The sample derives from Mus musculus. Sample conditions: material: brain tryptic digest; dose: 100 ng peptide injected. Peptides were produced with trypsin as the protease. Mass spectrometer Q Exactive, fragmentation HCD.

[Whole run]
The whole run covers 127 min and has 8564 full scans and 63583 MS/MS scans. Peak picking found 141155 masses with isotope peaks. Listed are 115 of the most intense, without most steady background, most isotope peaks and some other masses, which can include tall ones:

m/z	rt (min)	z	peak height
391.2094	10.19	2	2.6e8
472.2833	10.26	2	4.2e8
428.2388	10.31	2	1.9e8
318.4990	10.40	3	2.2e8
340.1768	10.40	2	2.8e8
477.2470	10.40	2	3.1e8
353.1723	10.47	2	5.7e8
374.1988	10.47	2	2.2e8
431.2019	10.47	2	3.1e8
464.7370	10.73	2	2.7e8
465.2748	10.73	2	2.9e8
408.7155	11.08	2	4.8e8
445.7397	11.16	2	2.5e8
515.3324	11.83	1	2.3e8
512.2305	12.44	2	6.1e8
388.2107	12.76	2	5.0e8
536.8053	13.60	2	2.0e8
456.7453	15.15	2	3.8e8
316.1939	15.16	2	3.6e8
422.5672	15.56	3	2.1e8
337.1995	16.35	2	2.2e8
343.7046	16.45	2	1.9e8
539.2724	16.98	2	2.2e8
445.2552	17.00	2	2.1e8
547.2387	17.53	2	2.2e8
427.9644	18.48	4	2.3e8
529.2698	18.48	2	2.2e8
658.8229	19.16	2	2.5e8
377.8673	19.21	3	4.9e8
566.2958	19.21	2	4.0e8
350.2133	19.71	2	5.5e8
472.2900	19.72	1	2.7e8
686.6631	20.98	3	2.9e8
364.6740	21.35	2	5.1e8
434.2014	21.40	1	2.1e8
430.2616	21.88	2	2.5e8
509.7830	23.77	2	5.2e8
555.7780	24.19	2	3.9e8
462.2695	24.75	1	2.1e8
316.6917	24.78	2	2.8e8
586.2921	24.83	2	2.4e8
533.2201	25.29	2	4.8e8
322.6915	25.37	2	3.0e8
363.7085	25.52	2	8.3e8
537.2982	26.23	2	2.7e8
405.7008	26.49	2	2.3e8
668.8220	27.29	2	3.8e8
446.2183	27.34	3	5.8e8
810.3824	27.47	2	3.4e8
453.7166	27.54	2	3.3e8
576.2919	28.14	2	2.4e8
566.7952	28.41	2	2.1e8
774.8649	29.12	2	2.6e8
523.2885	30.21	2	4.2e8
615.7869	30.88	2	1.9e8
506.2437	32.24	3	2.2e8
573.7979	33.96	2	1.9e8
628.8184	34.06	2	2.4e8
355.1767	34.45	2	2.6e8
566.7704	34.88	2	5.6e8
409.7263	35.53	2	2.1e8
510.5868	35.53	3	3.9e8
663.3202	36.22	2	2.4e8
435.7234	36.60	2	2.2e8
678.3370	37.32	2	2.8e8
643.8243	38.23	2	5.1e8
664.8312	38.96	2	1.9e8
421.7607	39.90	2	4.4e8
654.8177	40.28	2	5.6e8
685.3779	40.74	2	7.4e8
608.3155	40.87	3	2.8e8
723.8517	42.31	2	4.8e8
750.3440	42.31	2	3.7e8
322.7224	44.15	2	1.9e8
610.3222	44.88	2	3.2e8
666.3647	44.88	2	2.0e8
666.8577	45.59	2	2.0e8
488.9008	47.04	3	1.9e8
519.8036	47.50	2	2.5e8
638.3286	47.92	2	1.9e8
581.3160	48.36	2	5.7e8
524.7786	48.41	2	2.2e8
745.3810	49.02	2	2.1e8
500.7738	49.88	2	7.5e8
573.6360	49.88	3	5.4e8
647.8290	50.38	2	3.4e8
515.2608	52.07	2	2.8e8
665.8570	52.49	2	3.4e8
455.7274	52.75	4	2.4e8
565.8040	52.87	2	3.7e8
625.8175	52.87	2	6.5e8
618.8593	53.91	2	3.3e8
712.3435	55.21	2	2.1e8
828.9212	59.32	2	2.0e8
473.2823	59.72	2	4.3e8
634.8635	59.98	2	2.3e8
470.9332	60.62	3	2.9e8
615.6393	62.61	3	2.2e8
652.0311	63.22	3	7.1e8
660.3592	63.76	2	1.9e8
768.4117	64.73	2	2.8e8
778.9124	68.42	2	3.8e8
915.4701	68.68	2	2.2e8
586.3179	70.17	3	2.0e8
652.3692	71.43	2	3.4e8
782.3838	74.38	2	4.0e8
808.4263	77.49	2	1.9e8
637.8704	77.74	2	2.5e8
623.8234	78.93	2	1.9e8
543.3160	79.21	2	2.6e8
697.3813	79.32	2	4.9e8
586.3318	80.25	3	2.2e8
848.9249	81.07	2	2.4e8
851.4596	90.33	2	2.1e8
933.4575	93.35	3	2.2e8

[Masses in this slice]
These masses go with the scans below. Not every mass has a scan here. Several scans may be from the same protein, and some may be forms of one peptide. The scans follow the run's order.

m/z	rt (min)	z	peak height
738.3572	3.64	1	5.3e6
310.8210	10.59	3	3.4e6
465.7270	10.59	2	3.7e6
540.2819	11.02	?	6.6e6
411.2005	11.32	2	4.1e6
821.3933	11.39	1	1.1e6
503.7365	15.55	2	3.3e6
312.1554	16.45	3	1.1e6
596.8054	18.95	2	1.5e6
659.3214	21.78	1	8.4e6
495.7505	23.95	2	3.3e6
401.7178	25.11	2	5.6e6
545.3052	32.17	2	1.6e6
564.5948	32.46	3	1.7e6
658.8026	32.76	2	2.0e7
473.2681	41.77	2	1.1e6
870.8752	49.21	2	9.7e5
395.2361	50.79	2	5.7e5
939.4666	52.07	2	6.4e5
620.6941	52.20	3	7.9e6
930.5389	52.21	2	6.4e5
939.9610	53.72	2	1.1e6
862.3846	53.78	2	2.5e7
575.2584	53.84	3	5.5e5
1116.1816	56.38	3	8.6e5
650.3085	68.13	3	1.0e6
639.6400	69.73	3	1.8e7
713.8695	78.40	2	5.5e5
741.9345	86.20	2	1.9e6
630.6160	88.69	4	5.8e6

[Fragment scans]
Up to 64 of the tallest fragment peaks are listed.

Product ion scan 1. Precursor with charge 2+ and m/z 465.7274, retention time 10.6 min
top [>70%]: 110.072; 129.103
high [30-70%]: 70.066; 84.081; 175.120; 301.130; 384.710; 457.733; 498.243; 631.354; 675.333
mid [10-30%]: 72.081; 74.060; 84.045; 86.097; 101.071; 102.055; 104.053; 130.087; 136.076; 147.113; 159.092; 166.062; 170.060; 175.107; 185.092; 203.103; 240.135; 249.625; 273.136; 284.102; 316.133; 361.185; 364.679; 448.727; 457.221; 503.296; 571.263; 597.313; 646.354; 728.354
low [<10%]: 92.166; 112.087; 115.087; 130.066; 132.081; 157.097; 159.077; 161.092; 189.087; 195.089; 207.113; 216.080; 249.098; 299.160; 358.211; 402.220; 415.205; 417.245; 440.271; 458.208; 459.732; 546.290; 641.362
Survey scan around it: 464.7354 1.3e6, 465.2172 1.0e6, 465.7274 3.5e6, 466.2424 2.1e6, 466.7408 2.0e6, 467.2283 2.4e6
Interpreted peaks: y1 at 175.120 | y3 at 361.185 | y4 at 498.243 | y4^2 at 249.625 | y5 at 597.313 | y5^2 at 299.160 | y6 at 728.354 | y6^2 at 364.679 | y7^2 at 415.205 | b2 at 203.103 | b2-H2O at 185.092 | b3-H2O at 316.133 | a1 at 74.060 | a2 at 175.107 | V immonium at 72.081 | E-H2O immonium at 84.045 | E immonium at 102.055 | M immonium at 104.053 | H immonium at 110.072 | R-NH3 immonium at 112.087
Proposed sequence: TTMVHGER, 0.99
Source protein: Isoform 3 of Ankyrin-2 (Ank2, Q8C8R3-3) (or a close relative)

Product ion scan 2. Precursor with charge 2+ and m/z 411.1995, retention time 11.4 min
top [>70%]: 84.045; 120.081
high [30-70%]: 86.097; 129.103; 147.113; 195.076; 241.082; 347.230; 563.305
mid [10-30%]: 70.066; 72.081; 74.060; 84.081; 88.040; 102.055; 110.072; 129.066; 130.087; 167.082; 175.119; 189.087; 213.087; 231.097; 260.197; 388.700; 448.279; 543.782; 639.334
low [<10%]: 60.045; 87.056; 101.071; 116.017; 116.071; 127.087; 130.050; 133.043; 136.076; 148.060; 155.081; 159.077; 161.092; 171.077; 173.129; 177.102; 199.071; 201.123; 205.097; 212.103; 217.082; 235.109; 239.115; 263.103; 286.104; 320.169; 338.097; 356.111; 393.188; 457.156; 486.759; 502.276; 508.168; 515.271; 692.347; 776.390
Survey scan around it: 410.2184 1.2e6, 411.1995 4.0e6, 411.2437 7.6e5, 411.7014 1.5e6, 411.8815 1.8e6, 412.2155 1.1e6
Interpreted peaks: y1 at 147.113 | y2 at 260.197 | y3 at 347.230 | y4 at 448.279 | y5 at 563.305 | y6 at 692.347 | y1-H2O at 129.103 | y1-NH3 at 130.087 | b2-H2O at 241.082 | b3-H2O at 356.111 | b4-H2O at 457.156 | a1 at 102.055 | a2 at 231.097 | S immonium at 60.045 | T immonium at 74.060 | E-H2O immonium at 84.045 | K-NH3 immonium at 84.081 | L/I immonium at 86.097 | D immonium at 88.040
Proposed sequence: EEDTSLK, 0.99
Source protein: Amino acid transporter heavy chain SLC3A2 (Slc3a2, P10852)

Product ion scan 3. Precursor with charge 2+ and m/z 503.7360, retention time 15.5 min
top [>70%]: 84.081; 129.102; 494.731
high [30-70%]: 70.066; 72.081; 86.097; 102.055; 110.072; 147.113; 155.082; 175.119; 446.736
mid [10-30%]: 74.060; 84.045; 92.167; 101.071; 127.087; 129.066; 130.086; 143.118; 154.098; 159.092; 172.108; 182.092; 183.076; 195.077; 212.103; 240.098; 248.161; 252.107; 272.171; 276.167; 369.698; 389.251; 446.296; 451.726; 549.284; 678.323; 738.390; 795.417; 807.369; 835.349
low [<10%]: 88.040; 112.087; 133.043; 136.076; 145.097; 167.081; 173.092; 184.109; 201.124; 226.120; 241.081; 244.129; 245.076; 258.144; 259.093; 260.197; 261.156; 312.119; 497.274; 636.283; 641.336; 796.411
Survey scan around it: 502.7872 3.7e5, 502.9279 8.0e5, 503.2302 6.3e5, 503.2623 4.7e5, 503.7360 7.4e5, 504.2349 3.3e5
Interpreted peaks: y1 at 175.119 | y2 at 276.167 | y3 at 389.251 | y4 at 549.284 | y5 at 678.323 | y6 at 807.369 | b2-H2O at 182.092 | b2-NH3 at 183.076 | b3-NH3 at 312.119 | a1 at 101.071 | a2 at 172.108 | parent-H2O^2 at 494.731 | T immonium at 74.060 | E-H2O immonium at 84.045 | L/I immonium at 86.097 | E immonium at 102.055 | R-NH3 immonium at 112.087 | C(cam) immonium at 133.043
Proposed sequence: QAEEC[Carbamidomethyl]ITR, 0.99
Source protein: Glutathione S-transferase LANCL1 (Lancl1, O89112)

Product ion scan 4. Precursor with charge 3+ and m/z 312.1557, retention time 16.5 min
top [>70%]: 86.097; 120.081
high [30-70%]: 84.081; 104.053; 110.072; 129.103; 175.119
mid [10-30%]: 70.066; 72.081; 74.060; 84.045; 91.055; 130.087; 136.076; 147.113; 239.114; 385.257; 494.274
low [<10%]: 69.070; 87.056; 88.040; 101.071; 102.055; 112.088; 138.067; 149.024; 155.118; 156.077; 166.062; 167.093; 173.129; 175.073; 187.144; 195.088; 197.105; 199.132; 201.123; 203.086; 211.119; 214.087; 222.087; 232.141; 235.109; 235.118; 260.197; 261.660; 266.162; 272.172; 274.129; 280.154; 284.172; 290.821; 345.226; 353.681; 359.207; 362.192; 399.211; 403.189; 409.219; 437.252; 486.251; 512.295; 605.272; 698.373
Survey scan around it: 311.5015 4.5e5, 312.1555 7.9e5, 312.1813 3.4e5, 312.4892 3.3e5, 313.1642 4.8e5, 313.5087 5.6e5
Interpreted peaks: y1 at 147.113 | y1^2 at 74.060 | y2 at 284.172 | y3^2 at 199.132 | y1-H2O at 129.103 | y1-NH3 at 130.087 | y2-H2O at 266.162 | parent-CH4SO^3 at 290.821 | E-H2O immonium at 84.045 | K-NH3 immonium at 84.081 | L/I immonium at 86.097 | N immonium at 87.056 | E immonium at 102.055 | M immonium at 104.053 | H immonium at 110.072 | F immonium at 120.081
Proposed sequence: FM[Oxidation]NELHK, 0.90
Source protein: Synaptotagmin-1 (Syt1, P46096)

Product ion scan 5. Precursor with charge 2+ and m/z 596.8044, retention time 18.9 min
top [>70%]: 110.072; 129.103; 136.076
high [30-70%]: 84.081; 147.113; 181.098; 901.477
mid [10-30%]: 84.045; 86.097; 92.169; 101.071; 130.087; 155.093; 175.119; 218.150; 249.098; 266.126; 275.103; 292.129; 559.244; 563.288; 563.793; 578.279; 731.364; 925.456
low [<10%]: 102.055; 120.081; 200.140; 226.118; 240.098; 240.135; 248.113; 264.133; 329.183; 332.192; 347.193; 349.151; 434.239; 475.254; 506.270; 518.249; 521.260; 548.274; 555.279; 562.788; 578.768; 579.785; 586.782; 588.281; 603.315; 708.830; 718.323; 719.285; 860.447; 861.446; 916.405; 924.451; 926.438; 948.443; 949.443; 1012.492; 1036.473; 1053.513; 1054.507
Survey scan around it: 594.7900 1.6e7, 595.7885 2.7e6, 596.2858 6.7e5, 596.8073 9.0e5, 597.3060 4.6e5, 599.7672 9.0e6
Interpreted peaks: y1 at 147.113 | y2 at 218.150 | y3 at 347.193 | y4 at 475.254 | y5 at 603.315 | y6 at 731.364 | y8 at 901.477 | b2 at 292.129 | b3 at 349.151 | y1-H2O at 129.103 | y1-NH3 at 130.087 | y2-H2O at 200.140 | y3-H2O at 329.183 | y9-H2O^2 at 506.270 | b2-NH3 at 275.103 | a2 at 264.133 | parent-NH3^2 at 588.281 | E-H2O immonium at 84.045 | K-NH3 immonium at 84.081 | L/I immonium at 86.097 | Q immonium at 101.071 | E immonium at 102.055 | Y immonium at 136.076
Proposed sequence: YQGLQQQEAK, 0.99
Source protein: Early endosome antigen 1 (Eea1, Q8BL66)

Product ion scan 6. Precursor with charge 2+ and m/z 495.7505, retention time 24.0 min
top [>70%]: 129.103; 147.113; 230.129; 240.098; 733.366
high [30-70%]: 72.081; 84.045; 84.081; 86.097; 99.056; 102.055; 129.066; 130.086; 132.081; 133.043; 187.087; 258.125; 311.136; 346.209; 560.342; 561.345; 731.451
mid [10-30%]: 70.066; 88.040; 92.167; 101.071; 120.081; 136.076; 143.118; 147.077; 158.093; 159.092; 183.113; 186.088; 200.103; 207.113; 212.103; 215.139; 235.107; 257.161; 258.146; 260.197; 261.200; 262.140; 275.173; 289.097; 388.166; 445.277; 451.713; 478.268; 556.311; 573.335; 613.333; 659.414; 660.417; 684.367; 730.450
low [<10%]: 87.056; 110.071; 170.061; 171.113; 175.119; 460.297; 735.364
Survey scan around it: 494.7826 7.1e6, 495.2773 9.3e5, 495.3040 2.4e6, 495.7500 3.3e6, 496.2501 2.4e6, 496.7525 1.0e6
Interpreted peaks: y1 at 147.113 | y2 at 275.173 | y3 at 346.209 | y4 at 445.277 | y5 at 573.335 | y6 at 733.366 | b2 at 258.125 | y1-H2O at 129.103 | y1-NH3 at 130.086 | y2-H2O at 257.161 | y2-NH3 at 258.146 | y5-NH3 at 556.311 | y7-NH3^2 at 451.713 | a2 at 230.129 | C[Carbamidomethyl]QV internal at 388.166 | V immonium at 72.081 | Q-NH3 immonium at 84.045 | K-NH3 immonium at 84.081 | Q immonium at 101.071 | C(cam) immonium at 133.043 | W immonium at 159.092
Proposed sequence: AWC[Carbamidomethyl]QVAQK, 0.99
Source protein: Glutamate decarboxylase 2 (Gad2, P48320)

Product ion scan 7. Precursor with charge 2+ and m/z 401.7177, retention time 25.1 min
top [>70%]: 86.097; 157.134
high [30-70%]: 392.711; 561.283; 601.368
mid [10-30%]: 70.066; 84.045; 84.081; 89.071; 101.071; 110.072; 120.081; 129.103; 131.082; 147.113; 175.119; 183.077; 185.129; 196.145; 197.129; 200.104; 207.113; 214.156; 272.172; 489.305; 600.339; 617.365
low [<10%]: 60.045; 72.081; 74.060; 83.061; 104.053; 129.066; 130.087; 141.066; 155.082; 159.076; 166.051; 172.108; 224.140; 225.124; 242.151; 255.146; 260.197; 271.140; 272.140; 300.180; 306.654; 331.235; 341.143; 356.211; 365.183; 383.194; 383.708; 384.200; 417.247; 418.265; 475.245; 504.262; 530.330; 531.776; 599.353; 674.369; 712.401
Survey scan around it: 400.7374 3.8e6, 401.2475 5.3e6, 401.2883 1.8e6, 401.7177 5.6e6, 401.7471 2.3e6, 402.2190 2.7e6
Interpreted peaks: y1 at 175.119 | y2 at 272.172 | y4 at 504.262 | y5 at 561.283 | y6 at 674.369 | b2 at 242.151 | y2-NH3 at 255.146 | y5-H2O^2 at 272.140 | b2-H2O at 224.140 | b2-NH3 at 225.124 | b4-NH3 at 383.194 | a1 at 101.071 | a2 at 214.156 | parent-H2O^2 at 392.711 | P immonium at 70.066 | T immonium at 74.060 | Q-NH3 immonium at 84.045 | L/I immonium at 86.097 | M immonium at 104.053
Proposed sequence: QLGTMPR, 0.99
Source protein: Glial fibrillary acidic protein (Gfap, P03995)

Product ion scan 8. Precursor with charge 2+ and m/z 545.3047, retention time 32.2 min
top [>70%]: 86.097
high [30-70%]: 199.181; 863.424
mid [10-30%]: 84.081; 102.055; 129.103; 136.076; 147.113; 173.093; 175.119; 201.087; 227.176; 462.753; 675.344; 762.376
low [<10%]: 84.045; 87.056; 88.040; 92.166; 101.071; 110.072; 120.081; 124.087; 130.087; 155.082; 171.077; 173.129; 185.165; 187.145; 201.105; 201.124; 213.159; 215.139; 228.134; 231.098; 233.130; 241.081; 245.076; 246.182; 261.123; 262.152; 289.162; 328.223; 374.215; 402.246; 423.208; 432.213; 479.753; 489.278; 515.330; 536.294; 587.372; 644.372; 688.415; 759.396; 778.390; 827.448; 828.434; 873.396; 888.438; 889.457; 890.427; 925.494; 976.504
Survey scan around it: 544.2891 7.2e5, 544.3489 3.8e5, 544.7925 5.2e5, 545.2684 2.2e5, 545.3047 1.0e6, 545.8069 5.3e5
Interpreted peaks: y1 at 175.119 | y2 at 262.152 | y4 at 489.278 | y6 at 675.344 | y7 at 762.376 | y8 at 863.424 | y8^2 at 432.213 | y9 at 976.504 | b2 at 227.176 | b3 at 328.223 | y8-H2O^2 at 423.208 | y9-H2O^2 at 479.753 | a2 at 199.181 | parent-H2O^2 at 536.294 | LS-CO internal at 173.129 | LT-CO internal at 187.145 | LS internal at 201.124 | LT internal at 215.139 | NL internal at 228.134 | E-H2O immonium at 84.045 | L/I immonium at 86.097 | N immonium at 87.056 | E immonium at 102.055
Proposed sequence: ILTSGENLSR, 0.99
Source protein: Glutathione S-transferase LANCL1 (Lancl1, O89112)

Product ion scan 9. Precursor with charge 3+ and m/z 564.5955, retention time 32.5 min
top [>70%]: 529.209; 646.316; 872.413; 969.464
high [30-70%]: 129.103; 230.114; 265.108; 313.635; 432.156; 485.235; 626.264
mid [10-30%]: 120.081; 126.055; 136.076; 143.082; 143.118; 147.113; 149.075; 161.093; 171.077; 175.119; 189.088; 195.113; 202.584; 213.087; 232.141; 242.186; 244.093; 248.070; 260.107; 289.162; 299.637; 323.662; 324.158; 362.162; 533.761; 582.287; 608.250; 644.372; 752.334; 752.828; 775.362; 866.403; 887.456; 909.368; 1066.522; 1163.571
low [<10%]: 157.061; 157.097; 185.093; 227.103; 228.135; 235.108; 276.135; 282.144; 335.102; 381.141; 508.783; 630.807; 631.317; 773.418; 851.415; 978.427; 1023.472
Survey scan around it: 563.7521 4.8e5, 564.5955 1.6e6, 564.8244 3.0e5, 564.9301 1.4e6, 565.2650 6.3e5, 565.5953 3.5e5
Interpreted peaks: y1 at 175.119 | y2 at 232.141 | y6 at 646.316 | y6^2 at 323.662 | y7 at 775.362 | y8 at 872.413 | y9 at 969.464 | y9^2 at 485.235 | y10 at 1066.522 | y10^2 at 533.761 | y11 at 1163.571 | y11^2 at 582.287 | b2 at 248.070 | b3 at 335.102 | b4 at 432.156 | b5 at 529.209 | b6 at 626.264 | b6-H2O at 608.250 | SP-CO internal at 157.097 | TS-CO internal at 161.093 | TS-H2O internal at 171.077 | SP internal at 185.093 | TS internal at 189.088 | PP internal at 195.113 | PE internal at 227.103 | SPP internal at 282.144 | PPE internal at 324.158
Proposed sequence: SC[Carbamidomethyl]SPPPPPPEPTSEGR, 0.99
Source protein: Breast carcinoma-amplified sequence 1 homolog (Bcas1, Q80YN3)

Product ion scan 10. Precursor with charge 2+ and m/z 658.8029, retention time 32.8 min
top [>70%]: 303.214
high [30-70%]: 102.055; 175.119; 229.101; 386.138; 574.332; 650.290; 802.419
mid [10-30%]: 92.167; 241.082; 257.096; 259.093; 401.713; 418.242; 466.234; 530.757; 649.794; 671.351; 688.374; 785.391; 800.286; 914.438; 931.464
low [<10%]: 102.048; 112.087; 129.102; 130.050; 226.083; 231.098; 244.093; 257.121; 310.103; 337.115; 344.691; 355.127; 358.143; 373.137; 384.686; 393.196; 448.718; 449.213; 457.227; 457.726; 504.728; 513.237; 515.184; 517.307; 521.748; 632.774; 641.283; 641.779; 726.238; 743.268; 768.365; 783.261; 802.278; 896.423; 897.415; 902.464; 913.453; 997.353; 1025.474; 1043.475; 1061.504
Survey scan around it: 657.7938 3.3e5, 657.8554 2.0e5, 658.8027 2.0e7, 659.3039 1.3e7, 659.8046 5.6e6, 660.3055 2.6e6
Interpreted peaks: y1 at 175.119 | y2 at 303.214 | y3 at 418.242 | y4 at 517.307 | y5 at 574.332 | y6 at 688.374 | y6^2 at 344.691 | y7 at 802.419 | y7^2 at 401.713 | y8 at 931.464 | y8^2 at 466.234 | y9^2 at 530.757 | b2 at 257.096 | b3 at 386.138 | b4 at 515.184 | b6 at 743.268 | b7 at 800.286 | y6-NH3 at 671.351 | y7-NH3 at 785.391 | y7-NH3^2 at 393.196 | y8-H2O at 913.453 | y8-NH3 at 914.438 | y8-H2O^2 at 457.227 | y8-NH3^2 at 457.726 | y9-NH3 at 1043.475 | y9-H2O^2 at 521.748 | b6-NH3 at 726.238 | b7-NH3 at 783.261 | b9-NH3 at 997.353 | a2 at 229.101 | a3 at 358.143 | parent-H2O^2 at 649.794 | parent-NH3^2 at 650.290 | EN-H2O internal at 226.083 | EE-CO internal at 231.098 | EE-H2O internal at 241.082 | EN internal at 244.093 | EE internal at 259.093 | EEN-H2O internal at 355.127 | EEN internal at 373.137 | E immonium at 102.055 | R-NH3 immonium at 112.087
Proposed sequence: C[Pyro-carbamidomethyl]LEENNGVDKR, 0.50 / C[Pyro-carbamidomethyl]IEENNGVDKR, 0.25
Source protein: Excitatory amino acid transporter 1 (Slc1a3, P56564) (or a close relative), if the peptide is right

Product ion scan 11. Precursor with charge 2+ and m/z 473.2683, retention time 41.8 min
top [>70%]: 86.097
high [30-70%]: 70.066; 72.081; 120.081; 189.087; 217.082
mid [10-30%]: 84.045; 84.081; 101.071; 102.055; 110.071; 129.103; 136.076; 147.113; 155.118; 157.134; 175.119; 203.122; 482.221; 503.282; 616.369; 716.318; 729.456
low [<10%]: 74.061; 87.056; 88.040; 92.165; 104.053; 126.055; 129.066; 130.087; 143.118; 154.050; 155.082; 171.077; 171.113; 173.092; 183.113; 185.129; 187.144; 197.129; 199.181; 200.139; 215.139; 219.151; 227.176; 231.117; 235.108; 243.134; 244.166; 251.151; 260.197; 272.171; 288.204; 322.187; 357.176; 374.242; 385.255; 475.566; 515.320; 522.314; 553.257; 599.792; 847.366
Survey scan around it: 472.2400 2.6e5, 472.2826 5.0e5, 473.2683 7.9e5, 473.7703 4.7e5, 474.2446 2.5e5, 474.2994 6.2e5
Interpreted peaks: y1 at 147.113 | y2 at 260.197 | y3 at 374.242 | y4 at 503.282 | y5 at 616.369 | y6 at 729.456 | b2 at 217.082 | y1-H2O at 129.103 | y1-NH3 at 130.087 | a2 at 189.087 | LEN internal at 357.176 | E-H2O immonium at 84.045 | K-NH3 immonium at 84.081 | L/I immonium at 86.097 | N immonium at 87.056 | E immonium at 102.055
Proposed sequence: SEILENIK, 0.99
Source protein: Early endosome antigen 1 (Eea1, Q8BL66)

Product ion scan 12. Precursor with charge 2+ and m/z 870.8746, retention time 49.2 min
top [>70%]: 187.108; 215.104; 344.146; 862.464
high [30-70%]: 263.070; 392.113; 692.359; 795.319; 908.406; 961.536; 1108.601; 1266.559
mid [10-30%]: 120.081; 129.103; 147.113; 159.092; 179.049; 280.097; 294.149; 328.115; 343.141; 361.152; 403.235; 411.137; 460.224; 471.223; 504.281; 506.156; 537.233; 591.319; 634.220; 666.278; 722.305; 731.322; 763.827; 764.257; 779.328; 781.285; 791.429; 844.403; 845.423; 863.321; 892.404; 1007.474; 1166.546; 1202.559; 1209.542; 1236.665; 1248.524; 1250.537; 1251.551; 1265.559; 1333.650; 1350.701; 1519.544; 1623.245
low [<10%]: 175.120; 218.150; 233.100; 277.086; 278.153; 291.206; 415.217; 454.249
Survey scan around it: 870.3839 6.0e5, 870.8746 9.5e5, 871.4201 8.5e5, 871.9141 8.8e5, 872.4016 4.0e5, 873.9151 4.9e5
Interpreted peaks: y1 at 147.113 | y2 at 294.149 | y4 at 537.233 | y5 at 666.278 | y6 at 795.319 | y7 at 908.406 | y8 at 1007.474 | y10 at 1209.542 | y11 at 1266.559 | y13^2 at 763.827 | b2 at 215.104 | b3 at 344.146 | y1-H2O at 129.103 | y6-CH4SO at 731.322 | y7-CH4SO at 844.403 | y11-CH4SO at 1202.559 | a2 at 187.108 | N[Deamidated]SVI internal at 415.217
Proposed sequence: DVEMGN[Deamidated]SVIEENEM[Oxidation]K, 0.98
Source protein: Excitatory amino acid transporter 1 (Slc1a3, P56564)

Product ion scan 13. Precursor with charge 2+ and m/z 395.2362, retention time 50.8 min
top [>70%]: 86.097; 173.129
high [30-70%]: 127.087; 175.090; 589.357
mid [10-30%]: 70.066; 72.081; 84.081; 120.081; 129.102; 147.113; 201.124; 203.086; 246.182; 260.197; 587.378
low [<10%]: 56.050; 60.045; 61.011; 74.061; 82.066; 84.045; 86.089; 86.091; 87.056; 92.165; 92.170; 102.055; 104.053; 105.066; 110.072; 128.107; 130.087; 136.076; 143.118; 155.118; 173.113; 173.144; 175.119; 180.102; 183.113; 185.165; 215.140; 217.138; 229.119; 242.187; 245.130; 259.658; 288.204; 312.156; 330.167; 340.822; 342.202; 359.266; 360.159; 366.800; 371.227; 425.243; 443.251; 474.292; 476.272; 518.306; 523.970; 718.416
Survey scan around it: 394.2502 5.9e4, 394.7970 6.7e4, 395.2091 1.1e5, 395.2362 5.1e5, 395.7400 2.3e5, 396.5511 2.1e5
Interpreted peaks: y1 at 147.113 | y2 at 246.182 | y3 at 359.266 | y4 at 474.292 | y5 at 587.378 | y6 at 718.416 | b2 at 203.086 | y1-H2O at 129.102 | y1-NH3 at 130.087 | a2 at 175.090 | LDI internal at 342.202 | MLD internal at 360.159 | V immonium at 72.081 | K-NH3 immonium at 84.081 | L/I immonium at 86.097 | M immonium at 104.053
Proposed sequence: AMLDIVK, 0.99
Source protein: Metabotropic glutamate receptor 1 (Grm1, P97772)

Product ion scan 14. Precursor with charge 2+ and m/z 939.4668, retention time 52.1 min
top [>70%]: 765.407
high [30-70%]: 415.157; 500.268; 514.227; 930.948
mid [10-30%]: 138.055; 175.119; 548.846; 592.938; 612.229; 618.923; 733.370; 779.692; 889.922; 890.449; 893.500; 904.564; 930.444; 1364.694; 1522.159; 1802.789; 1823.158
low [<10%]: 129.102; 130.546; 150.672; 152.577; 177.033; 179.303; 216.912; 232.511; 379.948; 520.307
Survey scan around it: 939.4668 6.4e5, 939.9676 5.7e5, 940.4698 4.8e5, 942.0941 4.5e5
Interpreted peaks: y1 at 175.119 | y4 at 500.268 | y7 at 765.407 | y8 at 893.500 | y12 at 1364.694 | b4 at 415.157 | b5 at 514.227 | b6-NH3 at 612.229 | parent-H2O^2 at 930.444 | parent-NH3^2 at 930.948
Proposed sequence: [Acetyl]-SNNGVDIQDKPPAPPMR, 0.90
Source protein: Serine/threonine-protein kinase PAK 1 (Pak1, O88643)

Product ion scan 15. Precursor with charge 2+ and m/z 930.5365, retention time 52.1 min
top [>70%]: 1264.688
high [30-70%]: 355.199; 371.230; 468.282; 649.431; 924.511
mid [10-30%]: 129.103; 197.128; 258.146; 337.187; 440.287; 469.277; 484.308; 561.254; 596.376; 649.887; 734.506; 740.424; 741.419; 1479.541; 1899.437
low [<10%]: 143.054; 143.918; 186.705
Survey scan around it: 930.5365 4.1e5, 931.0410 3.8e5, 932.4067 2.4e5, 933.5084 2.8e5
Interpreted peaks: y10 at 924.511 | y14 at 1264.688 | b2 at 197.128 | b4 at 355.199 | b5 at 468.282 | b6 at 596.376 | y1-H2O at 129.103 | b4-H2O at 337.187 | a5 at 440.287 | VSA internal at 258.146 | VSAI internal at 371.230
Proposed sequence: PVSAIKPTAAPPLAEAGAAK, 0.90

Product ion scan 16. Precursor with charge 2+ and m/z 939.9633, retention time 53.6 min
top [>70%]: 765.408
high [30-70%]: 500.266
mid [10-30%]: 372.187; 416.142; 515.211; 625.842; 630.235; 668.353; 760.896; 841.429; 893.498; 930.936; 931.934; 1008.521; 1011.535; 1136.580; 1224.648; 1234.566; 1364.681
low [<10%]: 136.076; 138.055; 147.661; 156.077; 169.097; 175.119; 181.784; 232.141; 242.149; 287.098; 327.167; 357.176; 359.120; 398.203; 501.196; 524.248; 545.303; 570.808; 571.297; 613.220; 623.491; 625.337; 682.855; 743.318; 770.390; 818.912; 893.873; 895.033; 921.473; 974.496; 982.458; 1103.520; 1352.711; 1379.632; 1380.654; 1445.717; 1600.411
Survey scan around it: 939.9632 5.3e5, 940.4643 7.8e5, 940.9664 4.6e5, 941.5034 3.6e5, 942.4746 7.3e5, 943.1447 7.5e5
Against scan 14, the neutral mass is about 0.99 Da heavier. Shared peaks include that scan's y1, y4, y7, y8 and y12. Moved by the same mass: that scan's b4 to 416.142, b5 to 515.211.
Interpreted peaks: y1 at 175.119 | y4 at 500.266 | y5 at 571.297 | y6 at 668.353 | y7 at 765.408 | y8 at 893.498 | y9 at 1008.521 | y10 at 1136.580 | y11^2 at 625.337 | y12 at 1364.681 | y12^2 at 682.855 | y14^2 at 760.896 | b4 at 416.142 | b5 at 515.211 | b6 at 630.235 | b7 at 743.318 | b13 at 1379.632 | b6-NH3 at 613.220 | parent-H2O^2 at 930.936 | PA internal at 169.097 | IQ internal at 242.149 | DIQ internal at 357.176 | QDK internal at 372.187 | y11^2 13C at 625.842
Proposed sequence: [Carbamyl]-SNNGVDIQDKPPAPPMR, 0.85
Source protein: Serine/threonine-protein kinase PAK 1 (Pak1, O88643)

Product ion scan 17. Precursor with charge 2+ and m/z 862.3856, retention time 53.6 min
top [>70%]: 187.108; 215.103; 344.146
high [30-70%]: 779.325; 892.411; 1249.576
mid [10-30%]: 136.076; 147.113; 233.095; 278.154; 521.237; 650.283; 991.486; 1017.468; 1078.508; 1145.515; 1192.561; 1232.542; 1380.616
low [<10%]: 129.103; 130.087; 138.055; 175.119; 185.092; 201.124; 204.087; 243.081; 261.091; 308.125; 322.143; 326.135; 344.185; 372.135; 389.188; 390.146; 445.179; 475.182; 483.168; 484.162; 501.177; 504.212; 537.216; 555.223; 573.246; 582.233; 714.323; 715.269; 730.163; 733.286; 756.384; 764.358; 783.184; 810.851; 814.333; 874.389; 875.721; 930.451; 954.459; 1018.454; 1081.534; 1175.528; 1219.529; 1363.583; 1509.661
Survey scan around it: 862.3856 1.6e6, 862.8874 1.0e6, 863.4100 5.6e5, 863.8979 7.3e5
Compared with scan 12, this peptide measures about 16.98 Da lighter. Recurring here: that scan's b2, b3 and y1. Moved by the same mass: that scan's y10 to 1192.561, y11 to 1249.576.
Interpreted peaks: y1 at 147.113 | y2 at 278.154 | y4 at 521.237 | y5 at 650.283 | y6 at 779.325 | y7 at 892.411 | y8 at 991.486 | y9 at 1078.508 | y10 at 1192.561 | y11 at 1249.576 | y12 at 1380.616 | y13 at 1509.661 | b2 at 215.103 | b3 at 344.146 | b4 at 475.182 | b7 at 733.286 | y1-H2O at 129.103 | y1-NH3 at 130.087 | y3-H2O at 389.188 | y4-NH3 at 504.212 | y10-NH3 at 1175.528 | y11-NH3 at 1232.542 | y12-NH3 at 1363.583 | b3-H2O at 326.135 | b7-H2O at 715.269 | a2 at 187.108 | EM-CO internal at 233.095 | EM-H2O internal at 243.081 | EM internal at 261.091 | MGNS internal at 390.146
Proposed sequence: DVEMGNSVIEENEMK, 0.99
Source protein: Excitatory amino acid transporter 1 (Slc1a3, P56564)

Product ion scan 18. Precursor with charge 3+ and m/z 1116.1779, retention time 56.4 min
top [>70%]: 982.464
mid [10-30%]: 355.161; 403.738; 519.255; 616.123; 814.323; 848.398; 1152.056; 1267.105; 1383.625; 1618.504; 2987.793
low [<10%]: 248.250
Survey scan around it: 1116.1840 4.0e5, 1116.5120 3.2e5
Interpreted peaks: y4 at 519.255 | y16^2 at 848.398 | y19^2 at 982.464 | b8 at 814.323 | PEQ internal at 355.161
Proposed sequence: GSEDPEQATEAPAVPGNPHGVSAGEDIVDSEQR with an M+1 precursor, 0.55
Source protein: Breast carcinoma-amplified sequence 1 homolog (Bcas1, Q80YN3), if the peptide is right

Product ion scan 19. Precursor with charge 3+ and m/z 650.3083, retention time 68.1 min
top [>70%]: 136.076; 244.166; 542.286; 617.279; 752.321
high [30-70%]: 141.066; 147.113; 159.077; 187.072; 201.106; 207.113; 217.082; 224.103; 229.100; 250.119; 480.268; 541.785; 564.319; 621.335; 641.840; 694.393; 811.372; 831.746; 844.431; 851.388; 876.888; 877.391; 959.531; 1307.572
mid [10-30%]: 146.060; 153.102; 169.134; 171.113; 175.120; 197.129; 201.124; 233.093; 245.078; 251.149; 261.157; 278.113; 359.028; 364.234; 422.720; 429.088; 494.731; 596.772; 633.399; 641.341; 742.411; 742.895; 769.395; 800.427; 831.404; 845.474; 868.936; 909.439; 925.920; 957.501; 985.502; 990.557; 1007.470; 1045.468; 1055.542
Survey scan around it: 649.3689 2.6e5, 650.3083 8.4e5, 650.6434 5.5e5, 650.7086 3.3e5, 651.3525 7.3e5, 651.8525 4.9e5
Interpreted peaks: y1 at 175.120 | y5 at 752.321 | y6 at 851.388 | y7^2 at 494.731 | y8 at 1045.468 | y9^2 at 596.772 | y10 at 1307.572 | y13^2 at 811.372 | y14^2 at 876.888 | y15^3 at 617.279 | b2 at 197.129 | a2 at 169.134 | y14^2 13C at 877.391
Proposed sequence: VPMNTVDFGHVTEEW[Dioxidation]R, 0.85
Source protein: Synaptotagmin-1 (Syt1, P46096)

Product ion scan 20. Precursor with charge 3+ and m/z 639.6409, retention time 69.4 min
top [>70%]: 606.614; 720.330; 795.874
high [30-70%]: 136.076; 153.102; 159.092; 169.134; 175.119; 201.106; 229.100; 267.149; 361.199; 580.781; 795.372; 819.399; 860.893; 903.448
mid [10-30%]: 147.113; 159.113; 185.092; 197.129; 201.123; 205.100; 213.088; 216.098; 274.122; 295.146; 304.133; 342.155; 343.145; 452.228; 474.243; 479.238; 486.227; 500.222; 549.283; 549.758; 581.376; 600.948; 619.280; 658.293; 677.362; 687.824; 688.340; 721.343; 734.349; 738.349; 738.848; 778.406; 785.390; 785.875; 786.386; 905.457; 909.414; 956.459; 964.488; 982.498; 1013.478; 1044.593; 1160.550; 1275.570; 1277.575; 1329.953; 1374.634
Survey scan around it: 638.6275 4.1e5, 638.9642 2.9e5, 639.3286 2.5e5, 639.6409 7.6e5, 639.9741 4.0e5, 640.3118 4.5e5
Compared with scan 19, the neutral mass is about 32.00 Da lighter. Recurring here: that scan's b2 and y1. Shifted by that mass, divided by the ion's charge: scan 19's y5 to 720.330, y6 to 819.399, y8 to 1013.478, y9^2 to 580.781, y10 to 1275.570.
Interpreted peaks: y1 at 175.119 | y2 at 361.199 | y4 at 619.280 | y5 at 720.330 | y6 at 819.399 | y7 at 956.459 | y8 at 1013.478 | y9 at 1160.550 | y9^2 at 580.781 | y10 at 1275.570 | y11 at 1374.634 | y11^2 at 687.824 | y12^2 at 738.349 | y13^2 at 795.372 | y14^2 at 860.893 | y15^2 at 909.414 | y15^3 at 606.614 | b2 at 197.129 | b10^2 at 549.758 | a2 at 169.134 | FGH internal at 342.155 | PMN internal at 343.145 | W immonium at 159.092 | y12^2 13C at 738.848 | y13^2 13C at 795.874
Proposed sequence: VPMNTVDFGHVTEEWR, 0.99
Source protein: Synaptotagmin-1 (Syt1, P46096)

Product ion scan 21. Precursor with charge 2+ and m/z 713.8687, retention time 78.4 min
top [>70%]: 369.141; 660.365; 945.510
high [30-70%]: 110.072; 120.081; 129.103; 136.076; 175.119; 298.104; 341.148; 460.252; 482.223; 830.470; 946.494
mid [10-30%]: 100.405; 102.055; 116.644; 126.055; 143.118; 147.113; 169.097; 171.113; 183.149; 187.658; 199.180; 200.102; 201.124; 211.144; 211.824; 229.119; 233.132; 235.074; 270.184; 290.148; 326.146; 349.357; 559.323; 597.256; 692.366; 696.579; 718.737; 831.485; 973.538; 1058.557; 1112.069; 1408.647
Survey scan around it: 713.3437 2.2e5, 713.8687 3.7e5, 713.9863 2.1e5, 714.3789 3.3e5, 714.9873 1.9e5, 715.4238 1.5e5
Interpreted peaks: y1 at 175.119 | y2 at 290.148 | y4 at 460.252 | y5 at 559.323 | y6 at 660.365 | y8 at 830.470 | y9 at 945.510 | b3 at 298.104 | b4 at 369.141 | b5 at 482.223 | b6 at 597.256 | a4 at 341.148 | GI-CO internal at 143.118 | GI internal at 171.113 | TV internal at 201.124 | LD internal at 229.119
Proposed sequence: [Gln->pyro-Glu]-QDAALDGITVAVDR, 0.99
Source protein: Synaptosomal-associated protein 47 (Snap47, Q8R570)

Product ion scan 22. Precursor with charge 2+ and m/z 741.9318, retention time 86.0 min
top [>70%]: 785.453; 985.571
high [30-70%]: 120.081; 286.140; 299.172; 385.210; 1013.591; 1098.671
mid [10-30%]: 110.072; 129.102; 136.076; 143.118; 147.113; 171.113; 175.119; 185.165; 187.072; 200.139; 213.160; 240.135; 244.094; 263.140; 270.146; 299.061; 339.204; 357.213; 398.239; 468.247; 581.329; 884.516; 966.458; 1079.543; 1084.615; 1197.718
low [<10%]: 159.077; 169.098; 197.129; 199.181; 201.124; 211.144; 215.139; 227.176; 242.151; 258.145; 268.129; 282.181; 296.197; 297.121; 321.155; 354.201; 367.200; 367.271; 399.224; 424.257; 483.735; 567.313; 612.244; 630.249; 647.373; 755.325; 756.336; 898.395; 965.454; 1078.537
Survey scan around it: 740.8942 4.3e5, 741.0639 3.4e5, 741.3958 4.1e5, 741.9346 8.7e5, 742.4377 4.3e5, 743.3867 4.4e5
Interpreted peaks: y1 at 175.119 | y7 at 785.453 | y8 at 884.516 | y9 at 985.571 | y11 at 1197.718 | b2 at 187.072 | b3 at 286.140 | b4 at 385.210 | b3-H2O at 268.129 | b4-H2O at 367.200 | b6-H2O at 581.329 | a2 at 159.077 | a3 at 258.145 | a4 at 357.213 | PA internal at 169.098 | VI-CO internal at 185.165 | VP internal at 197.129 | II-CO internal at 199.181 | TV internal at 201.124 | VI internal at 213.160 | IT internal at 215.139 | II internal at 227.176 | PAI internal at 282.181
Proposed sequence: EGVVITVPAIISER, 0.99
Source protein: Synaptosomal-associated protein 47 (Snap47, Q8R570)

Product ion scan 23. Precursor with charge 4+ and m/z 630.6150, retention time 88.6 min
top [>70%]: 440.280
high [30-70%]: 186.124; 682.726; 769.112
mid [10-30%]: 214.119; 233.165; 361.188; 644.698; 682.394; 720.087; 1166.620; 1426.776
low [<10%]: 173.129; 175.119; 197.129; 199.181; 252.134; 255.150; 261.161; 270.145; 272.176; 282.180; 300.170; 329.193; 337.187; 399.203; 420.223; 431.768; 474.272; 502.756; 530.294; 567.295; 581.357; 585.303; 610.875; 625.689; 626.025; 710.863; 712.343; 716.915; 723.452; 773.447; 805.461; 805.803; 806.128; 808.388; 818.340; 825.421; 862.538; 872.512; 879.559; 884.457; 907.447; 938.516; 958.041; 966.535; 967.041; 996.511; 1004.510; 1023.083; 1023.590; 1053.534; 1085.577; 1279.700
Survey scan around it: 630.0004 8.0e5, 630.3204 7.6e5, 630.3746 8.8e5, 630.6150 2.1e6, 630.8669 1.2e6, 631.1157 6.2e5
Interpreted peaks: y1 at 175.119 | y3 at 329.193 | y8 at 879.559 | y8^2 at 440.280 | y11^2 at 610.875 | y13^2 at 716.915 | y17^3 at 625.689 | y18^2 at 966.535 | y18^3 at 644.698 | y19^2 at 1023.083 | y19^3 at 682.394 | y20^3 at 720.087 | y21^3 at 769.112 | b2 at 214.119 | b3 at 361.188 | b4 at 474.272 | y5-NH3 at 581.357 | y8-NH3^2 at 431.768 | a2 at 186.124 | FI-CO internal at 233.165 | FI internal at 261.161 | PAI internal at 282.180 | y17^3 13C at 626.025 | y19^3 13C at 682.726 | y18^2 13C at 967.041 | y19^2 13C at 1023.590
Proposed sequence: NVFIIGATNRPDIIDPAILRPGR with an M+1 precursor, 0.65 / NVFIIGATN[Deamidated]RPDIIDPAILRPGR, 0.20
Source protein: Transitional endoplasmic reticulum ATPase (Vcp, Q01853)

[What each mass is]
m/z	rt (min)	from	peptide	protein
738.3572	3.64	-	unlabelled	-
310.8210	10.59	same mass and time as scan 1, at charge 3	TTMVHGER	Ank2 (or a close relative)
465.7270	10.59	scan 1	TTMVHGER	Ank2 (or a close relative)
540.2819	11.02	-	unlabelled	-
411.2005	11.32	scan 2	EEDTSLK	Slc3a2
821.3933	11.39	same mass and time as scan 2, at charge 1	EEDTSLK	Slc3a2
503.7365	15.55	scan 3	QAEEC[Carbamidomethyl]ITR	Lancl1
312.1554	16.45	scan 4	FM[Oxidation]NELHK	Syt1
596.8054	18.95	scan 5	YQGLQQQEAK	Eea1
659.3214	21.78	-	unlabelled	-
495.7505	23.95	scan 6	AWC[Carbamidomethyl]QVAQK	Gad2
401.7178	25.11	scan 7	QLGTMPR	Gfap
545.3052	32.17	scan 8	ILTSGENLSR	Lancl1
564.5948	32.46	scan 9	SC[Carbamidomethyl]SPPPPPPEPTSEGR	Bcas1
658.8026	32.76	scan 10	C[Pyro-carbamidomethyl]LEENNGVDKR (only a guess)	Slc1a3 (or a close relative), if the peptide is right
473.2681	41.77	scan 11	SEILENIK	Eea1
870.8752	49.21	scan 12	DVEMGN[Deamidated]SVIEENEM[Oxidation]K	Slc1a3
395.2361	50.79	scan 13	AMLDIVK	Grm1
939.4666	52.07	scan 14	[Acetyl]-SNNGVDIQDKPPAPPMR	Pak1
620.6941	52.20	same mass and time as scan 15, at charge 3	PVSAIKPTAAPPLAEAGAAK	-
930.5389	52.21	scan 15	PVSAIKPTAAPPLAEAGAAK	-
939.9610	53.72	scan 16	[Carbamyl]-SNNGVDIQDKPPAPPMR	Pak1
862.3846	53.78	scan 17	DVEMGNSVIEENEMK	Slc1a3
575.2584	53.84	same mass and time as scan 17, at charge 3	DVEMGNSVIEENEMK	Slc1a3
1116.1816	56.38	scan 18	GSEDPEQATEAPAVPGNPHGVSAGEDIVDSEQR with an M+1 precursor (uncertain)	Bcas1, if the peptide is right
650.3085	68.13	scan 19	VPMNTVDFGHVTEEW[Dioxidation]R	Syt1
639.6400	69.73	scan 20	VPMNTVDFGHVTEEWR	Syt1
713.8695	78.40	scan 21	[Gln->pyro-Glu]-QDAALDGITVAVDR	Snap47
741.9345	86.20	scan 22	EGVVITVPAIISER	Snap47
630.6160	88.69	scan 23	NVFIIGATNRPDIIDPAILRPGR with an M+1 precursor (uncertain)	Vcp

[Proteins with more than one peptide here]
- Scans 3 and 8: 2 peptides of Glutathione S-transferase LANCL1 (Lancl1, O89112). These scans cover residues 129-136 and 186-195 of its 399 residues.
- Scans 4, 19 and 20: 2 peptides of Synaptotagmin-1 (Syt1, P46096). These scans cover residues 46-52 and 245-260 of its 421 residues.
- Scans 5 and 11: 2 peptides of Early endosome antigen 1 (Eea1, Q8BL66). These scans cover residues 116-125 and 792-799 of its 1411 residues.
- Scans 21 and 22: 2 peptides of Synaptosomal-associated protein 47 (Snap47, Q8R570). These scans cover residues 206-219 and 384-397 of its 413 residues.